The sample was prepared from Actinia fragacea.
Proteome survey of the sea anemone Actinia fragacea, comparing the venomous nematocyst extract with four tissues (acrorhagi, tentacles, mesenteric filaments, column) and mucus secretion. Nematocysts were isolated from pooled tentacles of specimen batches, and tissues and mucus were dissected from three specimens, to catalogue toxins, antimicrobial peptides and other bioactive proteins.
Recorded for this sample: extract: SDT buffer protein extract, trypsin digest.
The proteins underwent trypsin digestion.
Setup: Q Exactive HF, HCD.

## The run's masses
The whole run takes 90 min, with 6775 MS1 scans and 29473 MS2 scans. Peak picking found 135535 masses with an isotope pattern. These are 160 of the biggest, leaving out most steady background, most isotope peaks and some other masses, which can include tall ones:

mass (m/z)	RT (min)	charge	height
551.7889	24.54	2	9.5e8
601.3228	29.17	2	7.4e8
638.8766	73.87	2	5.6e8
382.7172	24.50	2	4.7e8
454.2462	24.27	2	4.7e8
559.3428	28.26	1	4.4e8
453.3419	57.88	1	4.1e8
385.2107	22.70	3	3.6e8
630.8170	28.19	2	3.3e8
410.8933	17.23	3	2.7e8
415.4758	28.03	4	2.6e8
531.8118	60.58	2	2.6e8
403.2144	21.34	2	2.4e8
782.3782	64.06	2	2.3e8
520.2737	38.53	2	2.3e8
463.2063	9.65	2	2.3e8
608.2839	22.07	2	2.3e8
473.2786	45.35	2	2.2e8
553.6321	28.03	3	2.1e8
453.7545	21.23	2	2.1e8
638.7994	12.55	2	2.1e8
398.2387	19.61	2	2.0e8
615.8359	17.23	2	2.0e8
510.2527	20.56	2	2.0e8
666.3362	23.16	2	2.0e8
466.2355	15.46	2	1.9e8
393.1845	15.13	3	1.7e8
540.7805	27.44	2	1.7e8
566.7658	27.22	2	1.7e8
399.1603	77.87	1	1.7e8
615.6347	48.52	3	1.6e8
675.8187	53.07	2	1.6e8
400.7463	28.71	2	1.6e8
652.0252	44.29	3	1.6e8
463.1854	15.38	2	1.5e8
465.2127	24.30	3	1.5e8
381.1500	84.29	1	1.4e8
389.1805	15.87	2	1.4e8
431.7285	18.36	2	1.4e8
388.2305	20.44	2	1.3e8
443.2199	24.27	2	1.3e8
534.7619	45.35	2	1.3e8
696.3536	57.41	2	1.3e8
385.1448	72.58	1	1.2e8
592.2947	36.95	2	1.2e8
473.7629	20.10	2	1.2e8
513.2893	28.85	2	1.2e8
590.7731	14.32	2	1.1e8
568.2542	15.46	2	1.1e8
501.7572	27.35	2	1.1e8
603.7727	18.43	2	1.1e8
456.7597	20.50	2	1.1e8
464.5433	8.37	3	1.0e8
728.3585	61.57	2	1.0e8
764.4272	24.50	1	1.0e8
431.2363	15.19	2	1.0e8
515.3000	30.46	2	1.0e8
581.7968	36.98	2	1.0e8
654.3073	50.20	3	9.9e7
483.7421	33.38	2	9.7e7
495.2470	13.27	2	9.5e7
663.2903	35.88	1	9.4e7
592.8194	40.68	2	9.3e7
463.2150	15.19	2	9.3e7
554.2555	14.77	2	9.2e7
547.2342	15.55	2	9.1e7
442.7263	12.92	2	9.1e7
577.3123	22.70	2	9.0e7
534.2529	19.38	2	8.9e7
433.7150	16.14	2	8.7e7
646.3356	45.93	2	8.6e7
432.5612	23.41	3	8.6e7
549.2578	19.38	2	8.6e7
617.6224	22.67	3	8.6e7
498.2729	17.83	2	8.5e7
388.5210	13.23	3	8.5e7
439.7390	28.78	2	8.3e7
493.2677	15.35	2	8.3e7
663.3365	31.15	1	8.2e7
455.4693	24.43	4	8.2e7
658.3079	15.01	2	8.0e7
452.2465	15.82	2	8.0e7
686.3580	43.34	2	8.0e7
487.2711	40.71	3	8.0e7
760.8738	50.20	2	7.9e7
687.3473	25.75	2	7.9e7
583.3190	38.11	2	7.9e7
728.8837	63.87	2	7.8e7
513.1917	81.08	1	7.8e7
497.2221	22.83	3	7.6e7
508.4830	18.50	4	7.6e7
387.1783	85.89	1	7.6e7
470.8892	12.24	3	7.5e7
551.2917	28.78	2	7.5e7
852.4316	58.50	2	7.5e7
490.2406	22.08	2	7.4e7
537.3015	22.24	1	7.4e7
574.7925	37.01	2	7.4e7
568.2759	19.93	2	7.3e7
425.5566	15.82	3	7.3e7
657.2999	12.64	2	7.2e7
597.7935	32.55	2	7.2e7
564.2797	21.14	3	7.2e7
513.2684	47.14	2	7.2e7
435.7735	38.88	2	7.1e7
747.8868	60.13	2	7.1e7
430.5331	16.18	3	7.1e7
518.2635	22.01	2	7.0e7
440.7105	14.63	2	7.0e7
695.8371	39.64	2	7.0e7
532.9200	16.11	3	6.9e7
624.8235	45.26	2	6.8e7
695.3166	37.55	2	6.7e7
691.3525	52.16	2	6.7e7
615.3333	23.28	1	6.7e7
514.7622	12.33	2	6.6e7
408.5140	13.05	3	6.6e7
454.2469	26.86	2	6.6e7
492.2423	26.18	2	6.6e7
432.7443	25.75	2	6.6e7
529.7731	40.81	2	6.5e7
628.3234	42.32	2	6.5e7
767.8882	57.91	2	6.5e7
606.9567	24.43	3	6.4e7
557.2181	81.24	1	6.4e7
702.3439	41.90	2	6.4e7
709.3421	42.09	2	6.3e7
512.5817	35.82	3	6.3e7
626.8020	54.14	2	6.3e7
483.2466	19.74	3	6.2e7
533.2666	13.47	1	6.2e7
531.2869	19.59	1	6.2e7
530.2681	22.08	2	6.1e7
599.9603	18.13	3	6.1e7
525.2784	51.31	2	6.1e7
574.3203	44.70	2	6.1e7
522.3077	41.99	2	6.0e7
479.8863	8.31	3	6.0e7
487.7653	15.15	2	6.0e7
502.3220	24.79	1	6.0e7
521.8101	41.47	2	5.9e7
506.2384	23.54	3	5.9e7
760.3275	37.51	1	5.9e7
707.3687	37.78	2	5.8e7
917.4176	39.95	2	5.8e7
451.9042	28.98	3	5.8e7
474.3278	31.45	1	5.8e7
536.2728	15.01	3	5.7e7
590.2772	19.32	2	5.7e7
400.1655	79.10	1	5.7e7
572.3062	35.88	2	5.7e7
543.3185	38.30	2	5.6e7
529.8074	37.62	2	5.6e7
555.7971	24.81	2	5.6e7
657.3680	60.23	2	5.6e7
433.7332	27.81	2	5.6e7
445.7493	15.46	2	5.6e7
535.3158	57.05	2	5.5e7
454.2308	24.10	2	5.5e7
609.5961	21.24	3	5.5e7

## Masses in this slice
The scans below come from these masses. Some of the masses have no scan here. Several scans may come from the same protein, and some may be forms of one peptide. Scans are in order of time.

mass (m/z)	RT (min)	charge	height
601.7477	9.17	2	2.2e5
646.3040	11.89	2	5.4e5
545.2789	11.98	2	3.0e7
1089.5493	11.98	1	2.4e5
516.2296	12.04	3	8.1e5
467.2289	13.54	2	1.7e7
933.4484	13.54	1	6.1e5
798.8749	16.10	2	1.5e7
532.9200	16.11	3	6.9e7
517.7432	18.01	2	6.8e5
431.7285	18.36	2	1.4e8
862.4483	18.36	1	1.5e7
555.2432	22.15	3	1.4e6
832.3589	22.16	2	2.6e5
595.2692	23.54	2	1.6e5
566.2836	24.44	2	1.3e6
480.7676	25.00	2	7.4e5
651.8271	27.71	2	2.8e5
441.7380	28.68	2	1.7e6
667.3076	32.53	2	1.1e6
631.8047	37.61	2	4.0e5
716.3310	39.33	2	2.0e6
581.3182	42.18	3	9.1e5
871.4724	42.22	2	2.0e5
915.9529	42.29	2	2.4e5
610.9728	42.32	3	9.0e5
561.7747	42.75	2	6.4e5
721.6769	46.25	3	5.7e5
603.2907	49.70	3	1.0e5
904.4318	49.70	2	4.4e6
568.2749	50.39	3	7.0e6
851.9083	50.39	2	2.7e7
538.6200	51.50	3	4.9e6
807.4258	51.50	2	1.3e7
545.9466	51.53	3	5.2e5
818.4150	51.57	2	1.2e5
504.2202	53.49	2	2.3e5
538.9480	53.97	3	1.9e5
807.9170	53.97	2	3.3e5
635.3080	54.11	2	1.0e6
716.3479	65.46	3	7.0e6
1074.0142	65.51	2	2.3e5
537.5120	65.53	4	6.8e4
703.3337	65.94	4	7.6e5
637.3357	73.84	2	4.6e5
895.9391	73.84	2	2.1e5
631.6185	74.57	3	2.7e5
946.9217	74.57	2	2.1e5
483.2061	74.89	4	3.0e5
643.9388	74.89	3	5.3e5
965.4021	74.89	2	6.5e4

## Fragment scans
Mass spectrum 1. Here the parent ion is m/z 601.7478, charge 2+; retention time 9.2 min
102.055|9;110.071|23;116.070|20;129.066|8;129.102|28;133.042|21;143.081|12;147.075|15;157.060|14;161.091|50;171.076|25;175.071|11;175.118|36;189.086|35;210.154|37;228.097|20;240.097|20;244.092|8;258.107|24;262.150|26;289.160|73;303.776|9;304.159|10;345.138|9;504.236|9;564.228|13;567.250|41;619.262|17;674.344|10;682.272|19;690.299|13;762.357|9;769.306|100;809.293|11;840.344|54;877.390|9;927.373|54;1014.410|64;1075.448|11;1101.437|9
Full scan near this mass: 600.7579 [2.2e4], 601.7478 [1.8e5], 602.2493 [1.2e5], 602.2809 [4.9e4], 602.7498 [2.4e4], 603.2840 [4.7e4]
Putative peptide: TSSSASDYDNR
Probability correct: 99%
Annotated peaks: 175.12 = y1; 289.16 = y2; 567.25 = y4; 682.27 = y5; 769.31 = y6; 840.34 = y7; 927.37 = y8; 1014.41 = y9; 1101.44 = y10; 189.09 = b2; 171.08 = b2-H2O; 258.11 = b3-H2O; 345.14 = b4-H2O; 161.09 = a2; 147.08 = int. SS-CO; 157.06 = int. SS-H2O; 175.07 = int. SS

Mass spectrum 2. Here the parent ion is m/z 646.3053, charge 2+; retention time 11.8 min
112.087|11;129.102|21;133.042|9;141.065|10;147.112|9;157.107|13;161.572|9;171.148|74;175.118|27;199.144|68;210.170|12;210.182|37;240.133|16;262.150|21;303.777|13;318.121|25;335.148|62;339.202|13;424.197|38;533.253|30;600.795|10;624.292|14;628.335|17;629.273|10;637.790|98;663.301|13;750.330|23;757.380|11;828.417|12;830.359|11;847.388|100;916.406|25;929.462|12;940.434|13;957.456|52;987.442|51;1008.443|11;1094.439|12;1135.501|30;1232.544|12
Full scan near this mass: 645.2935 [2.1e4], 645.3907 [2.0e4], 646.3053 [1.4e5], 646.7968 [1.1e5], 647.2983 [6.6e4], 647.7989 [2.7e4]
Putative peptide: RQTLEEAEC[Carbamidomethyl]R
Probability correct: 99%
Annotated peaks: 175.12 = y1; 335.15 = y2; 1135.50 = y9; 628.34 = b5; 757.38 = b6; 828.42 = b7; 957.46 = b8; 157.11 = y1-H2O; 318.12 = y2-NH3; 940.43 = b8-NH3; 929.46 = a8; 637.79 = prec-NH3^2; 112.09 = R-NH3 immonium; 133.04 = C(cam) immonium

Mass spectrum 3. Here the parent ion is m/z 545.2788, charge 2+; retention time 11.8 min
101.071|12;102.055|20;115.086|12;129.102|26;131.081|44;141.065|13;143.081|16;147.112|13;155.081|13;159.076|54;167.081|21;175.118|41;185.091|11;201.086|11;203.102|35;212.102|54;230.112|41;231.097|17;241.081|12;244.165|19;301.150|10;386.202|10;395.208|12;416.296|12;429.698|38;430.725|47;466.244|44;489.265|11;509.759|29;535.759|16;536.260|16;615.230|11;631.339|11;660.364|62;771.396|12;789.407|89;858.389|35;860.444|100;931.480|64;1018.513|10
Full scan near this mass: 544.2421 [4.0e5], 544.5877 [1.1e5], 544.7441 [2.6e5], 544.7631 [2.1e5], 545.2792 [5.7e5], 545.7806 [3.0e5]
Putative peptide: ASAAEDELKR
Probability correct: 99%
Annotated peaks: 175.12 = y1; 416.30 = y3; 660.36 = y5; 789.41 = y6; 395.21 = y6^2; 860.44 = y7; 430.73 = y7^2; 931.48 = y8; 466.24 = y8^2; 1018.51 = y9; 509.76 = y9^2; 159.08 = b2; 230.11 = b3; 301.15 = b4; 771.40 = y6-H2O; 386.20 = y6-H2O^2; 141.07 = b2-H2O; 212.10 = b3-H2O; 131.08 = a2; 115.09 = int. AA-CO; 143.08 = int. AA; 201.09 = int. AE; 102.06 = E immonium

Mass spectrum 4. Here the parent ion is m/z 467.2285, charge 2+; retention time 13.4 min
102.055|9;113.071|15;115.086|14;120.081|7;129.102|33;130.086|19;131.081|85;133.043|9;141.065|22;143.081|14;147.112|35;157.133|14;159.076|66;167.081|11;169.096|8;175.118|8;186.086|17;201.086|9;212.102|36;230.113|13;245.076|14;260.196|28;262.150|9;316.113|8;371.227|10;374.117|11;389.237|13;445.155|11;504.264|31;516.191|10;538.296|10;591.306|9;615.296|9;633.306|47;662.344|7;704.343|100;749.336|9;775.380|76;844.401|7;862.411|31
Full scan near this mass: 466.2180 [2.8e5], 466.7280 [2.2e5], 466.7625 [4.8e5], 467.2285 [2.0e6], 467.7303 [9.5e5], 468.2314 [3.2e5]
Against scan 3, this peptide measures about 156.10 Da lighter. Recurring here: scan 3's b2 and b3. Moved by the same mass: scan 3's y3 to 260.20 (y2 here), y5 to 504.26 (y4 here), y6 to 633.31 (y5 here), y7 to 704.34 (y6 here), y8 to 775.38 (y7 here).
Putative peptide: ASAAEDELK
Probability correct: 99%
Annotated peaks: 147.11 = y1; 260.20 = y2; 389.24 = y3; 504.26 = y4; 633.31 = y5; 704.34 = y6; 775.38 = y7; 862.41 = y8; 159.08 = b2; 230.11 = b3; 129.10 = y1-H2O; 130.09 = y1-NH3; 371.23 = y3-H2O; 615.30 = y5-H2O; 844.40 = y8-H2O; 141.07 = b2-H2O; 212.10 = b3-H2O; 131.08 = a2; 115.09 = int. AA-CO; 143.08 = int. AA; 201.09 = int. AE; 245.08 = int. ED; 316.11 = int. AED; 374.12 = int. EDE; 445.16 = int. AEDE; 102.06 = E immonium

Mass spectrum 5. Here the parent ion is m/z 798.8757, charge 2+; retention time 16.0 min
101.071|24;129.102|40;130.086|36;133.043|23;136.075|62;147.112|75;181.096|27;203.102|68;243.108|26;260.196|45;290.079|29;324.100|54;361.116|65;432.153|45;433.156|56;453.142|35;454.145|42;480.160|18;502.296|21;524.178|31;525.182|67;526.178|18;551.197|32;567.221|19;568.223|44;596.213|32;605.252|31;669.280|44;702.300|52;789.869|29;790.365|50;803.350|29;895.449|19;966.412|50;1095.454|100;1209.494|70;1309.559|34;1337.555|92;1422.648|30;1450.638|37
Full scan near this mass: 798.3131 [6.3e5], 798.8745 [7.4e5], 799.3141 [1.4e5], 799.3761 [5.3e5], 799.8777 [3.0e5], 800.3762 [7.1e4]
Putative peptide: ATEREDTYENQIK
Probability correct: 99%
Annotated peaks: 147.11 = y1; 260.20 = y2; 502.30 = y4; 895.45 = y7; 702.30 = b6; 803.35 = b7; 966.41 = b8; 1095.45 = b9; 1209.49 = b10; 605.25 = b10^2; 1337.56 = b11; 669.28 = b11^2; 1450.64 = b12; 129.10 = y1-H2O; 130.09 = y1-NH3; 1309.56 = a11; 1422.65 = a12; 789.87 = prec-H2O^2; 790.37 = prec-NH3^2; 243.11 = int. NQ; 101.07 = Q immonium; 136.08 = Y immonium

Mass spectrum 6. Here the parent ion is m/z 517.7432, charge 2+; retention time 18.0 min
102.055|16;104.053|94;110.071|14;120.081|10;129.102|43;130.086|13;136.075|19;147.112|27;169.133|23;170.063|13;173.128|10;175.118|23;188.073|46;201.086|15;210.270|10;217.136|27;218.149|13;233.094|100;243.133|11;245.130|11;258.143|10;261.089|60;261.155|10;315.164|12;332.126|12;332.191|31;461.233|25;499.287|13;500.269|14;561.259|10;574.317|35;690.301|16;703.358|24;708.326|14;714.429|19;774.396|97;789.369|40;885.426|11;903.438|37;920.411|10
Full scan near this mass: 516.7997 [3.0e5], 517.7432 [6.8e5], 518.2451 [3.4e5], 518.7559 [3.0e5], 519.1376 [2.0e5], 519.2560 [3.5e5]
Putative peptide: MEAELENAK
Probability correct: 99%
Annotated peaks: 147.11 = y1; 218.15 = y2; 332.19 = y3; 461.23 = y4; 574.32 = y5; 703.36 = y6; 774.40 = y7; 903.44 = y8; 261.09 = b2; 332.13 = b3; 129.10 = y1-H2O; 130.09 = y1-NH3; 315.16 = y3-NH3; 885.43 = y8-H2O; 233.09 = a2; 201.09 = int. EA; 243.13 = int. EL; 102.06 = E immonium; 104.05 = M immonium

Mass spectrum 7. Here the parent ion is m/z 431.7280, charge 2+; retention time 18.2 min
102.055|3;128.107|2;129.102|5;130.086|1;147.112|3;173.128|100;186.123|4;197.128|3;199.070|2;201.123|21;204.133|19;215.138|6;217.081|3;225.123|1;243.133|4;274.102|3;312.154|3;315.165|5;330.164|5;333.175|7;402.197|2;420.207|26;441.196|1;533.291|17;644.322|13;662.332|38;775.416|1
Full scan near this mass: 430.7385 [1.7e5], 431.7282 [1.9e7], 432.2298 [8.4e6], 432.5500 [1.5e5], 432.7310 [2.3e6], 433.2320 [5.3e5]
Putative peptide: SLEISEGK
Probability correct: 99%
Annotated peaks: 147.11 = y1; 204.13 = y2; 333.18 = y3; 420.21 = y4; 533.29 = y5; 662.33 = y6; 775.42 = y7; 201.12 = b2; 330.16 = b3; 129.10 = y1-H2O; 130.09 = y1-NH3; 186.12 = y2-H2O; 315.17 = y3-H2O; 402.20 = y4-H2O; 644.32 = y6-H2O; 312.15 = b3-H2O; 173.13 = a2; 199.07 = int. SE-H2O; 215.14 = int. LE-CO; 217.08 = int. SE; 225.12 = int. LE-H2O; 243.13 = int. LE; 274.10 = int. SEG; 102.06 = E immonium

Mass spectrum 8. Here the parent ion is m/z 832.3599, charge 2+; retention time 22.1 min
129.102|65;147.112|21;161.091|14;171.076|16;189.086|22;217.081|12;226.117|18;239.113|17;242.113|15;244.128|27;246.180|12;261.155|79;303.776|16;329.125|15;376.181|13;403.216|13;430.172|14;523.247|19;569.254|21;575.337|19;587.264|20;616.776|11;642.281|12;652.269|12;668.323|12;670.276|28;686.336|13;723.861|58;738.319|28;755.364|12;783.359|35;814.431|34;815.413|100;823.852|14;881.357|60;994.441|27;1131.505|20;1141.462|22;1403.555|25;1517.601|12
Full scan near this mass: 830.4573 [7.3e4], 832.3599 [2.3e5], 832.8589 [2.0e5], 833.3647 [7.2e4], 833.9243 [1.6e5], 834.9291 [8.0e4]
Putative peptide: STAGDTHLGGEDFDNK
Probability correct: 99%
Annotated peaks: 147.11 = y1; 261.16 = y2; 376.18 = y3; 523.25 = y4; 881.36 = y8; 994.44 = y9; 1131.51 = y10; 616.78 = y11^2; 738.32 = y14^2; 189.09 = b2; 670.28 = b7; 783.36 = b8; 1141.46 = b12; 1403.56 = b14; 1517.60 = b15; 129.10 = y1-H2O; 244.13 = y2-NH3; 171.08 = b2-H2O; 242.11 = b3-H2O; 652.27 = b7-H2O; 161.09 = a2; 642.28 = a7; 755.36 = a8; 823.85 = prec-NH3^2; 217.08 = int. DT; 239.11 = int. TH

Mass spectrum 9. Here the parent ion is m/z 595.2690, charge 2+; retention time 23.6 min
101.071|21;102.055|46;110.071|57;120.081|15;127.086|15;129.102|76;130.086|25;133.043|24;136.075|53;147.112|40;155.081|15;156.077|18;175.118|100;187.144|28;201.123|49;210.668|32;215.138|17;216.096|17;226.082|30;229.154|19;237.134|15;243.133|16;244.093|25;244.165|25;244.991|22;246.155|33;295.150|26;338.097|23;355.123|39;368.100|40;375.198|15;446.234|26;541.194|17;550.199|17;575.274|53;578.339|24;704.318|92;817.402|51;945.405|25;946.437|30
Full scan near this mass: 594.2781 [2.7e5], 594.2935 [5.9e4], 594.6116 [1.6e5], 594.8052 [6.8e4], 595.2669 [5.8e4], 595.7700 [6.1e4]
Putative peptide: ENELEEAEAR
Probability correct: 99%
Annotated peaks: 175.12 = y1; 246.16 = y2; 375.20 = y3; 446.23 = y4; 575.27 = y5; 704.32 = y6; 817.40 = y7; 946.44 = y8; 244.09 = b2; 226.08 = b2-H2O; 355.12 = b3-H2O; 102.06 = a1; 216.10 = a2; 215.14 = int. EL-CO; 243.13 = int. EL

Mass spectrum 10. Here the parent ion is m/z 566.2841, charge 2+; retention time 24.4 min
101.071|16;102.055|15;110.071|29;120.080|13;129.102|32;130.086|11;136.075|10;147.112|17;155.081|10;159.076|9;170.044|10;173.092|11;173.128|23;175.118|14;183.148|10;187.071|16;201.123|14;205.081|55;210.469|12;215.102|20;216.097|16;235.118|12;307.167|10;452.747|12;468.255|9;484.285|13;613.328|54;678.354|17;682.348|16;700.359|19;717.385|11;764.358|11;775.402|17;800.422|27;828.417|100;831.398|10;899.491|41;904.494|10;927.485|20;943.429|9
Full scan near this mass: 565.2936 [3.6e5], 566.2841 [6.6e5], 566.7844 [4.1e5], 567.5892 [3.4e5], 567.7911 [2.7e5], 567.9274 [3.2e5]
Putative peptide: VRDLESQVDA
Probability correct: 99%
Annotated peaks: 205.08 = y2; 484.29 = b4; 613.33 = b5; 307.17 = b5^2; 700.36 = b6; 828.42 = b7; 927.49 = b8; 187.07 = y2-H2O; 682.35 = b6-H2O; 800.42 = a7; 899.49 = a8; 101.07 = Q immonium; 102.06 = E immonium

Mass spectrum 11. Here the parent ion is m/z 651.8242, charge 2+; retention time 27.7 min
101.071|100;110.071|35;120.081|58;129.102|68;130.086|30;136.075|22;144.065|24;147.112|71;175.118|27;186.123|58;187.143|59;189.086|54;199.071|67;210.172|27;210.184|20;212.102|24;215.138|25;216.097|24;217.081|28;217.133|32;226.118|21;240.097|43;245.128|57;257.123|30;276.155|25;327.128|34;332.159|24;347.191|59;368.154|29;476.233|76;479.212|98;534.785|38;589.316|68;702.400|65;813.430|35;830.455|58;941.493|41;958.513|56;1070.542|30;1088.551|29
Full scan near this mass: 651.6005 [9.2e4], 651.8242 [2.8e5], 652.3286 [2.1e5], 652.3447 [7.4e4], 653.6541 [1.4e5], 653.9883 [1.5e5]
Putative peptide: DTQQQLIEAEK
Probability correct: 90%
Annotated peaks: 147.11 = y1; 276.16 = y2; 347.19 = y3; 476.23 = y4; 589.32 = y5; 702.40 = y6; 830.46 = y7; 958.51 = y8; 217.08 = b2; 129.10 = y1-H2O; 130.09 = y1-NH3; 813.43 = y7-NH3; 941.49 = y8-NH3; 534.79 = y9-H2O^2; 199.07 = b2-H2O; 327.13 = b3-H2O; 189.09 = a2; 257.12 = int. QQ; 101.07 = Q immonium

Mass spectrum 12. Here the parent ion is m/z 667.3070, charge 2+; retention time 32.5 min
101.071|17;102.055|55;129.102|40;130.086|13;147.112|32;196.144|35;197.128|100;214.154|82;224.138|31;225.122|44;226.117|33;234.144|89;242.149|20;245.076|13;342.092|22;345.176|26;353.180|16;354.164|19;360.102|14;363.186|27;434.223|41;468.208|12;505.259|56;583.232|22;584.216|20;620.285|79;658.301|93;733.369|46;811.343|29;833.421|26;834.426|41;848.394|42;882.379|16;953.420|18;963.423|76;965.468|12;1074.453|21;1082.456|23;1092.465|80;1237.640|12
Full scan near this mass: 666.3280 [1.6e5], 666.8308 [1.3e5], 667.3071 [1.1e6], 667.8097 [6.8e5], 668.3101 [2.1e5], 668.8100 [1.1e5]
Putative peptide: QLEDDLDAAESK
Probability correct: 99%
Annotated peaks: 147.11 = y1; 234.14 = y2; 363.19 = y3; 434.22 = y4; 505.26 = y5; 620.29 = y6; 733.37 = y7; 848.39 = y8; 963.42 = y9; 1092.47 = y10; 242.15 = b2; 129.10 = y1-H2O; 130.09 = y1-NH3; 345.18 = y3-H2O; 1074.45 = y10-H2O; 224.14 = b2-H2O; 225.12 = b2-NH3; 353.18 = b3-H2O; 354.16 = b3-NH3; 468.21 = b4-H2O; 583.23 = b5-H2O; 584.22 = b5-NH3; 811.34 = b7-H2O; 882.38 = b8-H2O; 953.42 = b9-H2O; 1082.46 = b10-H2O; 101.07 = a1; 214.15 = a2; 658.30 = prec-H2O^2; 245.08 = int. ED; 342.09 = int. EDD-H2O; 360.10 = int. EDD; 102.06 = E immonium

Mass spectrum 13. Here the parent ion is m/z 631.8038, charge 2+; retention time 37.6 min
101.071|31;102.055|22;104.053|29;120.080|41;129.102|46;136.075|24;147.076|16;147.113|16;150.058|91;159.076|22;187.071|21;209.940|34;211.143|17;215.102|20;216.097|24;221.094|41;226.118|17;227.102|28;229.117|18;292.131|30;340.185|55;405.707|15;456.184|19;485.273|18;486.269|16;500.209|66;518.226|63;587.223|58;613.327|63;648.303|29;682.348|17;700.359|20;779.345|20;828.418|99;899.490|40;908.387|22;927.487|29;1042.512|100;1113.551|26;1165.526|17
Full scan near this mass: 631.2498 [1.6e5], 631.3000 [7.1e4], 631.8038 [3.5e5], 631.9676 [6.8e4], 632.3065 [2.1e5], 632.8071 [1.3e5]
Relative to scan 10, this peptide measures about 131.04 Da heavier. The peaks in common include scan 10's b5, b6, b7 and b8.
Putative peptide: VRDLESQVDAM
Probability correct: 99%
Annotated peaks: 150.06 = y1; 221.09 = y2; 613.33 = b5; 700.36 = b6; 828.42 = b7; 927.49 = b8; 1042.51 = b9; 1113.55 = b10; 682.35 = b6-H2O; 405.71 = b7-H2O^2; 899.49 = a8; 101.07 = Q immonium; 102.06 = E immonium; 104.05 = M immonium

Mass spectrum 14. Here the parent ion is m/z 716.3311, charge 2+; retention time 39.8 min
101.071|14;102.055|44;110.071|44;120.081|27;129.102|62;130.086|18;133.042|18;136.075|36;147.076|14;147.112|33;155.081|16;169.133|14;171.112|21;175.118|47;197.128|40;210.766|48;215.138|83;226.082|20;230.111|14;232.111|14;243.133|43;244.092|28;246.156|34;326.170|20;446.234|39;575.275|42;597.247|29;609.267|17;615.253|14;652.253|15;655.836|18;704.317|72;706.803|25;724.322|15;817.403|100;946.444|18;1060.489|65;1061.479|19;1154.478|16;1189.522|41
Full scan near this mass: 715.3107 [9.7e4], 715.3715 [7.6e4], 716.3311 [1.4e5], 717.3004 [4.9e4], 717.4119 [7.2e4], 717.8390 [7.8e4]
Compared with scan 9, this peptide measures about 242.12 Da heavier. The peaks in common include that scan's y1, y2, y4, y5, y6, y7 and y8.
Putative peptide: ELENELEEAEAR
Probability correct: 99%
Annotated peaks: 175.12 = y1; 246.16 = y2; 446.23 = y4; 575.28 = y5; 704.32 = y6; 817.40 = y7; 946.44 = y8; 1060.49 = y9; 1189.52 = y10; 243.13 = b2; 597.25 = b5-H2O; 102.06 = a1; 215.14 = a2; 226.08 = int. EN-H2O; 244.09 = int. EN

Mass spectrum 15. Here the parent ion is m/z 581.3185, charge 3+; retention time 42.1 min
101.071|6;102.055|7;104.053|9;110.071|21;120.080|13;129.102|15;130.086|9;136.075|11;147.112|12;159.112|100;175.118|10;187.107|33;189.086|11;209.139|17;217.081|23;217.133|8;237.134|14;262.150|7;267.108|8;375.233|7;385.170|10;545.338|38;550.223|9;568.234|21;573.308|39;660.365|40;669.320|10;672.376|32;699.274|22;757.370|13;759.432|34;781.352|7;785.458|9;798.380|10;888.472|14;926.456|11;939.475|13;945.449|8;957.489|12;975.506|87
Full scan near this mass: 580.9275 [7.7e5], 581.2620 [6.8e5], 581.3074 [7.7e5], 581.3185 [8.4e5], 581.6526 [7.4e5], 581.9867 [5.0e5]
Putative peptide: KQLEEEVTLVGNNLR
Probability correct: 90%
Annotated peaks: 175.12 = y1; 573.31 = y5; 672.38 = y6; 785.46 = y7; 757.37 = b6; 957.49 = b8; 120.08 = b2-H2O^2; 939.48 = b8-H2O; 101.07 = Q immonium; 102.06 = E immonium

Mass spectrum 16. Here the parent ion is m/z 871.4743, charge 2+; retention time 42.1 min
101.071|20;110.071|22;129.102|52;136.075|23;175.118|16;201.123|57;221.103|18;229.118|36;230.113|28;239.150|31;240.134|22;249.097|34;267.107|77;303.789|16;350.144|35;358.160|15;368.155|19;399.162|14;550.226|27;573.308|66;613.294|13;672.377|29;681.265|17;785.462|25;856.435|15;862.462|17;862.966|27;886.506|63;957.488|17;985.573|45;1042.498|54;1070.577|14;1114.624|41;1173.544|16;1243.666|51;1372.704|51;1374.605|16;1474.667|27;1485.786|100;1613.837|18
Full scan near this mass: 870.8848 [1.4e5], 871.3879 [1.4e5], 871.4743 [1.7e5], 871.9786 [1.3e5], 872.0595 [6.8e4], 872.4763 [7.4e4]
The same neutral mass as scan 15, in a different charge state and at about the same time. Shared peaks include scan 15's b8, y1, y5, y6 and y7.
Putative peptide: KQLEEEVTLVGNNLR
Probability correct: 99%
Annotated peaks: 175.12 = y1; 573.31 = y5; 672.38 = y6; 785.46 = y7; 886.51 = y8; 985.57 = y9; 1114.62 = y10; 1243.67 = y11; 1372.70 = y12; 1485.79 = y13; 1613.84 = y14; 856.44 = b7; 957.49 = b8; 1070.58 = b9; 239.15 = b2-H2O; 240.13 = b2-NH3; 862.46 = prec-H2O^2; 862.97 = prec-NH3^2; 201.12 = int. VT; 229.12 = int. EV; 358.16 = int. EEV; 101.07 = Q immonium

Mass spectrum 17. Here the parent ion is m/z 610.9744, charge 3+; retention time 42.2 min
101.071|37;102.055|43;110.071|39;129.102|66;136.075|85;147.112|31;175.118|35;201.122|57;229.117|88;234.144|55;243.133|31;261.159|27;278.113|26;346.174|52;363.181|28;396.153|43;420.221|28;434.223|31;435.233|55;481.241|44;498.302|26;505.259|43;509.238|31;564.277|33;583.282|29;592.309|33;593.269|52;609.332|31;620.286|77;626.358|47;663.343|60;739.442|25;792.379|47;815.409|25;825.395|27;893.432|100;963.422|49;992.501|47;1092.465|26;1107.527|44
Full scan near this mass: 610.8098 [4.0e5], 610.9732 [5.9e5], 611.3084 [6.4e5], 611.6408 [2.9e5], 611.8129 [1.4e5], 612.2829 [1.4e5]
Relative to scan 12, the neutral mass is about 497.30 Da heavier. The peaks in common include that scan's y1, y2, y3, y4, y5, y6, y9 and y10. Moved by the same mass: scan 12's b2 to 739.44 (b6 here).
Putative peptide: KQLQQLEDDLDAAESK
Probability correct: 99%
Annotated peaks: 147.11 = y1; 234.14 = y2; 363.18 = y3; 434.22 = y4; 505.26 = y5; 620.29 = y6; 963.42 = y9; 1092.47 = y10; 498.30 = b4; 626.36 = b5; 739.44 = b6; 129.10 = y1-H2O; 609.33 = b5-NH3; 101.07 = Q immonium; 102.06 = E immonium

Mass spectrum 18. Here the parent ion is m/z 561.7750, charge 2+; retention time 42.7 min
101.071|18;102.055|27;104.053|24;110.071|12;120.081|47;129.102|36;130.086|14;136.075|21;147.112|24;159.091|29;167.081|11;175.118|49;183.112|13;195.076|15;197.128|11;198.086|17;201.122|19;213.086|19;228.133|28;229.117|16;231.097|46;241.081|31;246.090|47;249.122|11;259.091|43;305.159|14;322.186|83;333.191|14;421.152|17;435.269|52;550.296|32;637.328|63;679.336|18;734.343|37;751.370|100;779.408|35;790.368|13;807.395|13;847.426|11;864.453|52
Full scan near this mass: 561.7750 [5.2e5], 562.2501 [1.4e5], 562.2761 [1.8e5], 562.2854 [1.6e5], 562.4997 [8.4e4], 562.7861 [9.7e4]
Putative peptide: EELNSDLFR
Probability correct: 99%
Annotated peaks: 175.12 = y1; 322.19 = y2; 435.27 = y3; 550.30 = y4; 637.33 = y5; 751.37 = y6; 864.45 = y7; 259.09 = b2; 305.16 = y2-NH3; 734.34 = y6-NH3; 847.43 = y7-NH3; 241.08 = b2-H2O; 102.06 = a1; 231.10 = a2; 201.12 = int. DL-CO; 228.13 = int. LN; 229.12 = int. DL; 120.08 = F immonium

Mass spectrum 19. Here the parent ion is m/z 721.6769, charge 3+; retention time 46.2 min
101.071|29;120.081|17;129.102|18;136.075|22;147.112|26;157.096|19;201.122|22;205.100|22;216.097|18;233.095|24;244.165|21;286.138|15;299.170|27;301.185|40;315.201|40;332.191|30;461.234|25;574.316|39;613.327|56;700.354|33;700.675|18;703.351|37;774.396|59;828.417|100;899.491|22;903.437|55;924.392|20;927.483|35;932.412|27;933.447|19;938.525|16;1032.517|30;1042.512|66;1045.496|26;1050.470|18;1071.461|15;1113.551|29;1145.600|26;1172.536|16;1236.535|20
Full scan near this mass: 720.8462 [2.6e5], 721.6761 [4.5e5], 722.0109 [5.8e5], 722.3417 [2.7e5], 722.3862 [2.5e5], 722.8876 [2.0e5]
Relative to scan 13, this peptide measures about 900.42 Da heavier. The peaks in common include scan 13's b5, b6, b7, b8, b9 and b10. Moved by the same mass: that scan's y1 to 1050.47 (y9 here).
Putative peptide: VRDLESQVDAM[Oxidation]EAELENAK
Probability correct: 99%
Annotated peaks: 147.11 = y1; 332.19 = y3; 461.23 = y4; 574.32 = y5; 774.40 = y7; 903.44 = y8; 1050.47 = y9; 1236.54 = y11; 613.33 = b5; 700.35 = b6; 828.42 = b7; 927.48 = b8; 1042.51 = b9; 1113.55 = b10; 129.10 = y1-H2O; 201.12 = y2-NH3; 1172.54 = y11-CH4SO; 120.08 = b2-NH3^2; 899.49 = a8; 216.10 = int. SQ; 286.14 = int. VDA; 101.07 = Q immonium

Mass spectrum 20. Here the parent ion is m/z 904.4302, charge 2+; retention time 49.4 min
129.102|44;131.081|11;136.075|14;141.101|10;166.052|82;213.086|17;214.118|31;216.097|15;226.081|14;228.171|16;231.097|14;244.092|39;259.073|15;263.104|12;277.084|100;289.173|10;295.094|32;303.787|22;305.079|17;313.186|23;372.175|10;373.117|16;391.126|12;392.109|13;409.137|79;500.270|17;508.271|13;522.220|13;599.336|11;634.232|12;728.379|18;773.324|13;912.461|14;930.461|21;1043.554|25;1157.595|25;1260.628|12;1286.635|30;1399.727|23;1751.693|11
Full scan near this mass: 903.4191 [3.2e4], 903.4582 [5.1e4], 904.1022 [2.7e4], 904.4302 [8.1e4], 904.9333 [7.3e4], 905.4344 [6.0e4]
Putative peptide: VKEELETTLNELNEM[Oxidation]
Probability correct: 99%
Annotated peaks: 166.05 = y1; 295.09 = y2; 409.14 = y3; 522.22 = y4; 228.17 = b2; 599.34 = b5; 728.38 = b6; 930.46 = b8; 1043.55 = b9; 1157.60 = b10; 1286.64 = b11; 1399.73 = b12; 231.10 = y2-CH4SO; 277.08 = y2-H2O; 391.13 = y3-H2O; 392.11 = y3-NH3; 634.23 = y5-NH3; 912.46 = b8-H2O; 216.10 = int. NE-CO; 226.08 = int. NE-H2O; 244.09 = int. NE; 372.18 = int. EEL; 500.27 = int. KEEL

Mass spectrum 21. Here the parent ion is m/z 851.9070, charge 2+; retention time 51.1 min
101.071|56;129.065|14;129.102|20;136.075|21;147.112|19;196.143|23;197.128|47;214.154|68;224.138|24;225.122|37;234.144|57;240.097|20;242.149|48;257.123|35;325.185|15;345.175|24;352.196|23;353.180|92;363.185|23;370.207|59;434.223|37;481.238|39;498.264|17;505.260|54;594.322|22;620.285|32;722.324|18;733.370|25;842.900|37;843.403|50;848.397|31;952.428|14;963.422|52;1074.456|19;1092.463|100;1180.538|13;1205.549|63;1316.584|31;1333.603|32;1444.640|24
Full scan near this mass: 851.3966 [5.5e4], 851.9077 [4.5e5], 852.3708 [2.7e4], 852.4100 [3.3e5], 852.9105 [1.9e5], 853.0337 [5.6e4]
Compared with scan 17, this peptide measures about 128.10 Da lighter. The peaks in common include that scan's y1, y2, y3, y4, y5, y6, y9 and y10. Moved by the same mass: that scan's b4 to 370.21 (b3 here), b5 to 498.26 (b4 here).
Putative peptide: QLQQLEDDLDAAESK
Probability correct: 99%
Annotated peaks: 147.11 = y1; 234.14 = y2; 363.19 = y3; 434.22 = y4; 505.26 = y5; 620.29 = y6; 733.37 = y7; 848.40 = y8; 963.42 = y9; 1092.46 = y10; 1205.55 = y11; 1333.60 = y12; 242.15 = b2; 370.21 = b3; 498.26 = b4; 129.10 = y1-H2O; 345.18 = y3-H2O; 1074.46 = y10-H2O; 1316.58 = y12-NH3; 1444.64 = y13-NH3; 722.32 = y13-H2O^2; 224.14 = b2-H2O; 225.12 = b2-NH3; 352.20 = b3-H2O; 353.18 = b3-NH3; 481.24 = b4-NH3; 594.32 = b5-NH3; 952.43 = b8-H2O; 1180.54 = b10-H2O; 101.07 = a1; 214.15 = a2; 842.90 = prec-H2O^2; 257.12 = int. QQ; 843.40 = prec-H2O^2 13C

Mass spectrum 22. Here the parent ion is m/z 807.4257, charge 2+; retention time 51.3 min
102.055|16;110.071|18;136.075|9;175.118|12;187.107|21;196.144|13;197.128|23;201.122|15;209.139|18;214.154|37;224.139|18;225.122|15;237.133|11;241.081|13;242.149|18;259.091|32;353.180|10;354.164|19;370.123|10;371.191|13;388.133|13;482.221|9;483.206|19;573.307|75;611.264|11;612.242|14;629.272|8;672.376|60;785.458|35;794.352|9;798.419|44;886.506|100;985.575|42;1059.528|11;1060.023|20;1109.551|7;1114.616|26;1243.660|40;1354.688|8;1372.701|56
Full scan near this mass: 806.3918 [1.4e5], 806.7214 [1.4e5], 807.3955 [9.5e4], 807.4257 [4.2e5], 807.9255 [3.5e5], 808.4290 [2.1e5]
Against scan 15, the neutral mass is about 128.10 Da lighter. The peaks in common include scan 15's y1, y5, y6 and y7. Moved by the same mass: scan 15's b6 to 629.27 (b5 here).
Putative peptide: QLEEEVTLVGNNLR
Probability correct: 99%
Annotated peaks: 175.12 = y1; 573.31 = y5; 672.38 = y6; 785.46 = y7; 886.51 = y8; 985.58 = y9; 1114.62 = y10; 1243.66 = y11; 1372.70 = y12; 242.15 = b2; 371.19 = b3; 629.27 = b5; 1354.69 = y12-H2O; 224.14 = b2-H2O; 225.12 = b2-NH3; 353.18 = b3-H2O; 354.16 = b3-NH3; 482.22 = b4-H2O; 483.21 = b4-NH3; 611.26 = b5-H2O; 612.24 = b5-NH3; 214.15 = a2; 798.42 = prec-H2O^2; 201.12 = int. VT; 241.08 = int. EE-H2O; 259.09 = int. EE; 370.12 = int. EEE-H2O; 388.13 = int. EEE; 102.06 = E immonium

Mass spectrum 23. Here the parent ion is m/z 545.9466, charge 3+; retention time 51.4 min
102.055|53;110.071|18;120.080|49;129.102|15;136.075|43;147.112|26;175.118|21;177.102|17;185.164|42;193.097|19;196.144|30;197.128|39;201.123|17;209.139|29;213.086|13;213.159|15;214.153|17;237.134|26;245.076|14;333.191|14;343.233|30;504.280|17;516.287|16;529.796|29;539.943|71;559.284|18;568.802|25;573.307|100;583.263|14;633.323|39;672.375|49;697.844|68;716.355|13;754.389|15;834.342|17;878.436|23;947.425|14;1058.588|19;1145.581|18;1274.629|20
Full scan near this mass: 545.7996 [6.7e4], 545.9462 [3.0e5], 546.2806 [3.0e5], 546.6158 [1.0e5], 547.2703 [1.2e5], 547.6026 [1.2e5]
Against scan 22, the neutral mass is about 21.98 Da heavier. The peaks in common include scan 22's y1, y5 and y6.
Putative peptide: QLEEEVTLVGNNLR plus a sodium ion in place of a proton (+21.982 Da), site not determined
Probability correct: 90%
Annotated peaks: 175.12 = y1; 516.29 = y4; 573.31 = y5; 672.38 = y6; 568.80 = y10^2; 633.32 = y11^2; 697.84 = y12^2; 754.39 = y13^2; 834.34 = b7-NH3; 947.43 = b8-NH3; 214.15 = a2; 539.94 = prec-H2O^3; 102.06 = E immonium

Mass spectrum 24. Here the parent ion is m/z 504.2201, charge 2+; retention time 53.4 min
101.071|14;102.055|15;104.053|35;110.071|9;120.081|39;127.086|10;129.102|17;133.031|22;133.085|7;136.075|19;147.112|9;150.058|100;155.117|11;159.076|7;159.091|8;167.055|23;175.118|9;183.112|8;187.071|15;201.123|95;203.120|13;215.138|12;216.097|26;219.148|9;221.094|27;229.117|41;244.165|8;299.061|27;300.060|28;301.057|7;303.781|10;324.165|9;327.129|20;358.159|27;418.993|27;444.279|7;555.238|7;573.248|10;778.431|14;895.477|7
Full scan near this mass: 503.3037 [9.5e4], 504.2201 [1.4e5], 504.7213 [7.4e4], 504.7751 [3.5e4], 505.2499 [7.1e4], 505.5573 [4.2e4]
Compared with scan 13, this peptide measures about 255.17 Da lighter. Recurring here: scan 13's y1 and y2. Shifted by that mass: that scan's b5 to 358.16 (b3 here), b7 to 573.25 (b5 here).
Putative peptide: DLESQVDAM
Probability correct: 99%
Annotated peaks: 150.06 = y1; 221.09 = y2; 229.12 = b2; 358.16 = b3; 573.25 = b5; 555.24 = b5-H2O; 201.12 = a2; 159.08 = int. DA-CO; 187.07 = int. DA; 216.10 = int. SQ; 101.07 = Q immonium; 102.06 = E immonium; 104.05 = M immonium

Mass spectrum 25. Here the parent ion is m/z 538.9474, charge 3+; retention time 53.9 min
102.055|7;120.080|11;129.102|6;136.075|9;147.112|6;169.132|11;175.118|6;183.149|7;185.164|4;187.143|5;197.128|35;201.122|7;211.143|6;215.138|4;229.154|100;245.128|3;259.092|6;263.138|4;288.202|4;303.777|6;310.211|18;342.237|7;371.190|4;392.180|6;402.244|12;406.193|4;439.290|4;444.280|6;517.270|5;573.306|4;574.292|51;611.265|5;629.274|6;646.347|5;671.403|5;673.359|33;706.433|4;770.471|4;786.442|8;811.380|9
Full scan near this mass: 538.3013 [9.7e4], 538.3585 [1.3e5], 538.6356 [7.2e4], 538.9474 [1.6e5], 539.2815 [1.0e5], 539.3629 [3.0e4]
Relative to scan 22, this peptide measures about 0.98 Da heavier. Recurring here: that scan's b3, b5 and y1. Shifted by that mass: scan 22's y5 to 574.29, y6 to 673.36, y7 to 786.44.
Putative peptide: QLEEEVTLVGN[Deamidated]NLR
Probability correct: 98%
Annotated peaks: 175.12 = y1; 288.20 = y2; 402.24 = y3; 517.27 = y4; 574.29 = y5; 673.36 = y6; 786.44 = y7; 371.19 = b3; 629.27 = b5; 611.27 = b5-H2O; 811.38 = b7-H2O; 102.06 = E immonium

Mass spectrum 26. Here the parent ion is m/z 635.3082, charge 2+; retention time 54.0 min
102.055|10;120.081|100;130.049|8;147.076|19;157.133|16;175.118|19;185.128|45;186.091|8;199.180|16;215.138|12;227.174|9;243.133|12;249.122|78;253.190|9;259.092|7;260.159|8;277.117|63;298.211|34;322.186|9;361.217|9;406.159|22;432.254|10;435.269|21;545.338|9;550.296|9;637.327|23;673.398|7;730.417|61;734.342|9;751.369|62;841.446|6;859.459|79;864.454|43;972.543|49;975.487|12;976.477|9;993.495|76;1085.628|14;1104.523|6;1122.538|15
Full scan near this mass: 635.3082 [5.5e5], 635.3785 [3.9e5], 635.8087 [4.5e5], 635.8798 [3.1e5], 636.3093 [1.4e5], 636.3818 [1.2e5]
Compared with scan 18, the neutral mass is about 147.07 Da heavier. Shared peaks include that scan's y1, y2, y3, y4, y5, y6 and y7. Shifted by that mass: scan 18's b2 to 406.16 (b3 here).
Putative peptide: FEELNSDLFR
Probability correct: 99%
Annotated peaks: 175.12 = y1; 322.19 = y2; 435.27 = y3; 550.30 = y4; 637.33 = y5; 751.37 = y6; 864.45 = y7; 993.50 = y8; 1122.54 = y9; 277.12 = b2; 406.16 = b3; 734.34 = y6-NH3; 975.49 = y8-H2O; 976.48 = y8-NH3; 1104.52 = y9-H2O; 249.12 = a2; 215.14 = int. EL-CO; 243.13 = int. EL; 259.09 = int. EE; 102.06 = E immonium; 120.08 = F immonium
Probably co-isolated: LALLEGQLASVR, charge 2, m/z 635.38; its peaks: 185.13 = b2; 298.21 = b3; 361.22 = y3; 432.25 = y4; 545.34 = y5; 673.40 = y6; 730.42 = y7; 859.46 = y8; 972.54 = y9; 1085.63 = y10

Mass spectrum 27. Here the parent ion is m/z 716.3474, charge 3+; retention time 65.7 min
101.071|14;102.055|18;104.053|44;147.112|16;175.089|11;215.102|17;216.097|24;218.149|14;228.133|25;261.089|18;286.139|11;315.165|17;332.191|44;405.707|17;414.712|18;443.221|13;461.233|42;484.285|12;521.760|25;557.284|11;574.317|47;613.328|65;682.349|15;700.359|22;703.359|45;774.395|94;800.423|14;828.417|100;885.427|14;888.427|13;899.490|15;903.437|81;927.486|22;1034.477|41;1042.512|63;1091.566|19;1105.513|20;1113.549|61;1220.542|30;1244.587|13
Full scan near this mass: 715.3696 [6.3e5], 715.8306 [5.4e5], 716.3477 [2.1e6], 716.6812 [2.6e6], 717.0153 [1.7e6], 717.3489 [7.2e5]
Relative to scan 19, this peptide measures about 15.99 Da lighter. Shared peaks include scan 19's b9, b10, y1, y3, y4, y5, y7 and y8. Moved by the same mass: scan 19's y9 to 1034.48, y11 to 1220.54.
Putative peptide: VRDLESQVDAMEAELENAK
Probability correct: 99%
Annotated peaks: 147.11 = y1; 218.15 = y2; 332.19 = y3; 461.23 = y4; 574.32 = y5; 703.36 = y6; 774.40 = y7; 903.44 = y8; 1034.48 = y9; 1105.51 = y10; 1220.54 = y11; 484.29 = b4; 613.33 = b5; 700.36 = b6; 828.42 = b7; 414.71 = b7^2; 927.49 = b8; 1042.51 = b9; 521.76 = b9^2; 1113.55 = b10; 1244.59 = b11; 315.17 = y3-NH3; 443.22 = y4-H2O; 885.43 = y8-H2O; 682.35 = b6-H2O; 405.71 = b7-H2O^2; 800.42 = a7; 899.49 = a8; 215.10 = int. VD; 216.10 = int. SQ; 228.13 = int. QV; 261.09 = int. ME; 286.14 = int. VDA; 101.07 = Q immonium; 102.06 = E immonium; 104.05 = M immonium

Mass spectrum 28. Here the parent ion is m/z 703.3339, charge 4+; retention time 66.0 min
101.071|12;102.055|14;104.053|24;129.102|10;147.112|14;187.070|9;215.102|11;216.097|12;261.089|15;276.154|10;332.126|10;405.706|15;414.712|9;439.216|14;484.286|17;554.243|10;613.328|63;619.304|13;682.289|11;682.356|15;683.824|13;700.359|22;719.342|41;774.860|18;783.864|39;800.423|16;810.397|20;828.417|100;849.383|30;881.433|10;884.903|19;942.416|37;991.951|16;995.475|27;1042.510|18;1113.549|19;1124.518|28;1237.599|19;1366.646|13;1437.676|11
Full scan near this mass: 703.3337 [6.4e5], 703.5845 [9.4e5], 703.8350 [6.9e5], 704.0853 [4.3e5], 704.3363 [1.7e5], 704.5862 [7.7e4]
Against scan 27, the neutral mass is about 663.29 Da heavier. The peaks in common include scan 27's b4, b5, b6, b7, b7^2, b9, b10 and y1.
Putative peptide: VRDLESQVDAMEAELEN[Deamidated]AKLEYEK
Probability correct: 75%
Annotated peaks: 147.11 = y1; 276.15 = y2; 439.22 = y3; 484.29 = b4; 613.33 = b5; 700.36 = b6; 828.42 = b7; 414.71 = b7^2; 1042.51 = b9; 1113.55 = b10; 129.10 = y1-H2O; 405.71 = b7-H2O^2; 800.42 = a7; 187.07 = int. DA; 215.10 = int. VD; 216.10 = int. SQ; 261.09 = int. ME; 332.13 = int. AME; 101.07 = Q immonium; 102.06 = E immonium; 104.05 = M immonium

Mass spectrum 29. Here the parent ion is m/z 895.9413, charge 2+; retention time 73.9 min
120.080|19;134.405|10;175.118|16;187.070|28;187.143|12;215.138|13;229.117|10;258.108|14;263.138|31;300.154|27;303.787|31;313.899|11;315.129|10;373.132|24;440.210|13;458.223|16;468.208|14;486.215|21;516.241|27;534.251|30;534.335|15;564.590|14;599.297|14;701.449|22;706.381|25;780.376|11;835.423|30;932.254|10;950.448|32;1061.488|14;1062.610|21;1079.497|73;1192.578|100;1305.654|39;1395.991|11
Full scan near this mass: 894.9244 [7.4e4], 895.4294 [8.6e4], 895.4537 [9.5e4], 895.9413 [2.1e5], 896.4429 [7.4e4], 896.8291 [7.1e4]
Putative peptide: GEADLLLEDEGDFLVR
Probability correct: 99%
Annotated peaks: 175.12 = y1; 534.34 = y4; 706.38 = y6; 835.42 = y7; 950.45 = y8; 1079.50 = y9; 1192.58 = y10; 1305.65 = y11; 187.07 = b2; 258.11 = b3; 373.13 = b4; 486.22 = b5; 599.30 = b6; 1061.49 = y9-H2O; 468.21 = b5-H2O; 458.22 = a5; 229.12 = int. DL; 300.15 = int. ADL; 120.08 = F immonium

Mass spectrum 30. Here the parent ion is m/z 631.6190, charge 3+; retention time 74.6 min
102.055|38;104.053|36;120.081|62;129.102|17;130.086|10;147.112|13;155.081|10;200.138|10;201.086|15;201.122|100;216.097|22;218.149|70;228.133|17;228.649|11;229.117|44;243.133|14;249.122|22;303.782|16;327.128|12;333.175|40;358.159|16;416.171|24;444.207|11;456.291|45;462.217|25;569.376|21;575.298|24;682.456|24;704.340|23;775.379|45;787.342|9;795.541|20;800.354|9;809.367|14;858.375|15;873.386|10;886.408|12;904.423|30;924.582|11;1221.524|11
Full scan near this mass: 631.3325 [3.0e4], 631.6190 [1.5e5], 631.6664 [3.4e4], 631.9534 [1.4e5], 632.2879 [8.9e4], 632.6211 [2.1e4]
Putative peptide: DLESQVDAMEAELEN[Deamidated]AK
Probability correct: 99%
Annotated peaks: 147.11 = y1; 218.15 = y2; 333.18 = y3; 462.22 = y4; 575.30 = y5; 704.34 = y6; 775.38 = y7; 904.42 = y8; 1221.52 = y11; 229.12 = b2; 358.16 = b3; 787.34 = b7; 858.38 = b8; 129.10 = y1-H2O; 130.09 = y1-NH3; 200.14 = y2-H2O; 444.21 = y4-H2O; 886.41 = y8-H2O; 201.12 = a2; 201.09 = int. EA; 216.10 = int. SQ; 228.13 = int. QV; 243.13 = int. LE; 102.06 = E immonium; 104.05 = M immonium

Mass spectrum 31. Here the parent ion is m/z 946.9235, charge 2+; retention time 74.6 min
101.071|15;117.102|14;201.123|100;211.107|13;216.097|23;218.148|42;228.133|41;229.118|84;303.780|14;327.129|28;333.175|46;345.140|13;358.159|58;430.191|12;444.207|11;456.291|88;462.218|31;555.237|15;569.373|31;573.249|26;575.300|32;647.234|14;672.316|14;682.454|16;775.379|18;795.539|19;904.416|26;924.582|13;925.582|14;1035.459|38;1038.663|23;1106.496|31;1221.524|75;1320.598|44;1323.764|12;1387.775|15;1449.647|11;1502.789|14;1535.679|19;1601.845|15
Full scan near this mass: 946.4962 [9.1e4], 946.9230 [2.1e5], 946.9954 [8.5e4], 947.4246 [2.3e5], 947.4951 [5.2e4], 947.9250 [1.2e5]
The same neutral mass as scan 30, at another charge and at about the same time. Recurring here: scan 30's b3, y2, y3, y4, y5, y7, y8 and y11.
Putative peptide: DLESQVDAMEAELEN[Deamidated]AK
Probability correct: 99%
Annotated peaks: 218.15 = y2; 333.18 = y3; 462.22 = y4; 575.30 = y5; 775.38 = y7; 904.42 = y8; 1035.46 = y9; 1106.50 = y10; 1221.52 = y11; 1320.60 = y12; 1535.68 = y14; 229.12 = b2; 358.16 = b3; 573.25 = b5; 672.32 = b6; 444.21 = y4-H2O; 211.11 = b2-H2O; 555.24 = b5-H2O; 201.12 = a2; 216.10 = int. SQ; 228.13 = int. QV; 327.13 = int. ESQ-H2O; 345.14 = int. ESQ; 430.19 = int. SQVD; 101.07 = Q immonium

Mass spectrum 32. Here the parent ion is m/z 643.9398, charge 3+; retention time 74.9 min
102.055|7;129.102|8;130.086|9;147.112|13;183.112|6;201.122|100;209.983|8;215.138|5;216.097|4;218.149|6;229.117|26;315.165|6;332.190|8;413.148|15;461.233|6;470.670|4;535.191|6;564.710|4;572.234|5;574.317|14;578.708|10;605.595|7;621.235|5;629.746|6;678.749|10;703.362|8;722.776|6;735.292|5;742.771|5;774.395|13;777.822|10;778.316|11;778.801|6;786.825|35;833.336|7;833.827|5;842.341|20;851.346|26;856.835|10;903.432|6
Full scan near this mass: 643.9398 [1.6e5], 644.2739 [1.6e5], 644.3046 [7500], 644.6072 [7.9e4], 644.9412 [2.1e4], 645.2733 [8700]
Against scan 30, this peptide measures about 36.96 Da heavier. Recurring here: that scan's b2, y1 and y2.
Putative peptide: DLESQVDAMEAELENAK with a calcium ion in place of two protons (+37.947 Da); the site is not settled
Probability correct: 90%
Annotated peaks: 147.11 = y1; 218.15 = y2; 332.19 = y3; 461.23 = y4; 574.32 = y5; 703.36 = y6; 774.40 = y7; 903.43 = y8; 629.75 = y11^2; 786.83 = y14^2; 851.35 = y15^2; 605.60 = y16^3; 229.12 = b2; 129.10 = y1-H2O; 130.09 = y1-NH3; 315.17 = y3-NH3; 621.24 = y11-NH3^2; 777.82 = y14-H2O^2; 778.32 = y14-NH3^2; 842.34 = y15-H2O^2; 201.12 = a2; 216.10 = int. SQ; 102.06 = E immonium

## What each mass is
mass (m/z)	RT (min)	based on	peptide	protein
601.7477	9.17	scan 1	TSSSASDYDNR	SHC-transforming protein 1-like (A0A6P8I717)
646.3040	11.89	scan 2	RQTLEEAEC[Carbamidomethyl]R	Tropomyosin-like (A0A6P8IPS3)
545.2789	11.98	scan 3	ASAAEDELKR	Tropomyosin-like (A0A6P8IPS3)
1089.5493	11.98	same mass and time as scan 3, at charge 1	ASAAEDELKR	Tropomyosin-like (A0A6P8IPS3)
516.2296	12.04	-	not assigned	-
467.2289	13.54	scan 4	ASAAEDELK	Tropomyosin-like (A0A6P8IPS3)
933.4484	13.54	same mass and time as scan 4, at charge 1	ASAAEDELK	Tropomyosin-like (A0A6P8IPS3)
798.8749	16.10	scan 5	ATEREDTYENQIK	Tropomyosin-like (A0A6P8IPS3)
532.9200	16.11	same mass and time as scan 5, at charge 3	ATEREDTYENQIK	Tropomyosin-like (A0A6P8IPS3)
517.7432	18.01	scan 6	MEAELENAK	Tropomyosin-like (A0A6P8IPS3)
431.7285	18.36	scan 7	SLEISEGK	Tropomyosin-like (A0A6P8IPS3)
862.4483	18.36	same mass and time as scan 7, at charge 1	SLEISEGK	Tropomyosin-like (A0A6P8IPS3)
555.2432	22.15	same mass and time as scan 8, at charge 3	STAGDTHLGGEDFDNK	Heat shock cognate 71 kDa protein (A0A6P8HFH9)
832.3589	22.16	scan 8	STAGDTHLGGEDFDNK	Heat shock cognate 71 kDa protein (A0A6P8HFH9)
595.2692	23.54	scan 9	ENELEEAEAR	Tropomyosin-like (A0A6P8IPS3)
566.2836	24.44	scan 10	VRDLESQVDA	Tropomyosin-like (A0A6P8IPS3)
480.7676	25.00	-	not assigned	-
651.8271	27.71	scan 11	DTQQQLIEAEK	Tropomyosin-like (A0A6P8IPS3)
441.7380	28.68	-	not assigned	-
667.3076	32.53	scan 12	QLEDDLDAAESK	Tropomyosin-like (A0A6P8IPS3)
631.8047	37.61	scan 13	VRDLESQVDAM	Tropomyosin-like (A0A6P8IPS3)
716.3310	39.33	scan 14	ELENELEEAEAR	Tropomyosin-like (A0A6P8IPS3)
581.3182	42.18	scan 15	KQLEEEVTLVGNNLR	Tropomyosin-like (A0A6P8IPS3)
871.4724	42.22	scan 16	KQLEEEVTLVGNNLR	Tropomyosin-like (A0A6P8IPS3)
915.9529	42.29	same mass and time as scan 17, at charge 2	KQLQQLEDDLDAAESK	Tropomyosin-like (A0A6P8IPS3)
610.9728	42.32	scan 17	KQLQQLEDDLDAAESK	Tropomyosin-like (A0A6P8IPS3)
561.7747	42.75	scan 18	EELNSDLFR	Heat shock cognate 71 kDa protein (A0A6P8HFH9)
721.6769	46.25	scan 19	VRDLESQVDAM[Oxidation]EAELENAK	Tropomyosin-like (A0A6P8IPS3)
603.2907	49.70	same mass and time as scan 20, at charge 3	VKEELETTLNELNEM[Oxidation]	Tropomyosin-like (A0A6P8IPS3)
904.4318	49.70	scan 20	VKEELETTLNELNEM[Oxidation]	Tropomyosin-like (A0A6P8IPS3)
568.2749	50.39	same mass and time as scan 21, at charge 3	QLQQLEDDLDAAESK	Tropomyosin-like (A0A6P8IPS3)
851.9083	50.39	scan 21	QLQQLEDDLDAAESK	Tropomyosin-like (A0A6P8IPS3)
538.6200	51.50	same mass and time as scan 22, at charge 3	QLEEEVTLVGNNLR	Tropomyosin-like (A0A6P8IPS3)
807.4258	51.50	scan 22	QLEEEVTLVGNNLR	Tropomyosin-like (A0A6P8IPS3)
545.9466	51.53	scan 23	QLEEEVTLVGNNLR with a sodium ion in place of a proton (+21.982 Da); the site is not settled	Tropomyosin-like (A0A6P8IPS3)
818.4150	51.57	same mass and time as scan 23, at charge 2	QLEEEVTLVGNNLR and a sodium ion in place of a proton (+21.982 Da), position not fixed by the fragments	Tropomyosin-like (A0A6P8IPS3)
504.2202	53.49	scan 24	DLESQVDAM	Tropomyosin-like (A0A6P8IPS3)
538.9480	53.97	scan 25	QLEEEVTLVGN[Deamidated]NLR	Tropomyosin-like (A0A6P8IPS3)
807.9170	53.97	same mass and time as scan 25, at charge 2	QLEEEVTLVGN[Deamidated]NLR	Tropomyosin-like (A0A6P8IPS3)
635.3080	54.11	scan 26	FEELNSDLFR	Heat shock cognate 71 kDa protein (A0A6P8HFH9)
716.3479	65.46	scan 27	VRDLESQVDAMEAELENAK	Tropomyosin-like (A0A6P8IPS3)
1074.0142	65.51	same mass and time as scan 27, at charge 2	VRDLESQVDAMEAELENAK	Tropomyosin-like (A0A6P8IPS3)
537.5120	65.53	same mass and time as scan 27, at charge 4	VRDLESQVDAMEAELENAK	Tropomyosin-like (A0A6P8IPS3)
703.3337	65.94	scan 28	VRDLESQVDAMEAELEN[Deamidated]AKLEYEK (uncertain)	Tropomyosin-like (A0A6P8IPS3), if the peptide is right
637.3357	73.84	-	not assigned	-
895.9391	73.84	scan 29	GEADLLLEDEGDFLVR	SHC-transforming protein 1-like (A0A6P8I717)
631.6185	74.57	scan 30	DLESQVDAMEAELEN[Deamidated]AK	Tropomyosin-like (A0A6P8IPS3)
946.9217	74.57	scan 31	DLESQVDAMEAELEN[Deamidated]AK	Tropomyosin-like (A0A6P8IPS3)
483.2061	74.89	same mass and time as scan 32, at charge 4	DLESQVDAMEAELENAK, carrying a calcium ion in place of two protons (+37.947 Da) at an undetermined site	Tropomyosin-like (A0A6P8IPS3)
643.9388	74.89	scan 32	DLESQVDAMEAELENAK with a calcium ion in place of two protons (+37.947 Da) (unlocalised)	Tropomyosin-like (A0A6P8IPS3)
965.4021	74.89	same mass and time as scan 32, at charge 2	DLESQVDAMEAELENAK and a calcium ion in place of two protons (+37.947 Da), position not fixed by the fragments	Tropomyosin-like (A0A6P8IPS3)

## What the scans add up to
- Scans 1 and 29: 2 peptides of SHC-transforming protein 1-like (LOC116299283, A0A6P8I717, Actinia tenebrosa). These scans cover residues 284-294 and 417-432 of its 503 residues.
- Scans 2, 3, 4, 5, 6, 7, 9, 10, 11, 12, 13, 14, 15, 16, 17, 19, 20, 21, 22, 23, 24, 25, 27, 30, 31 and 32: 20 peptides of Tropomyosin-like (LOC116303629, A0A6P8IPS3, Actinia tenebrosa). These scans cover residues 12-31, 48-63, 66-76, 129-140, 149-184, 204-222 and 228-242 of its 242 residues. Scan 28 may belong here too.
- Scans 8, 18 and 26: 3 peptides of Heat shock cognate 71 kDa protein (LOC116288647, A0A6P8HFH9, Actinia tenebrosa). These scans cover residues 221-236 and 302-311 of its 647 residues.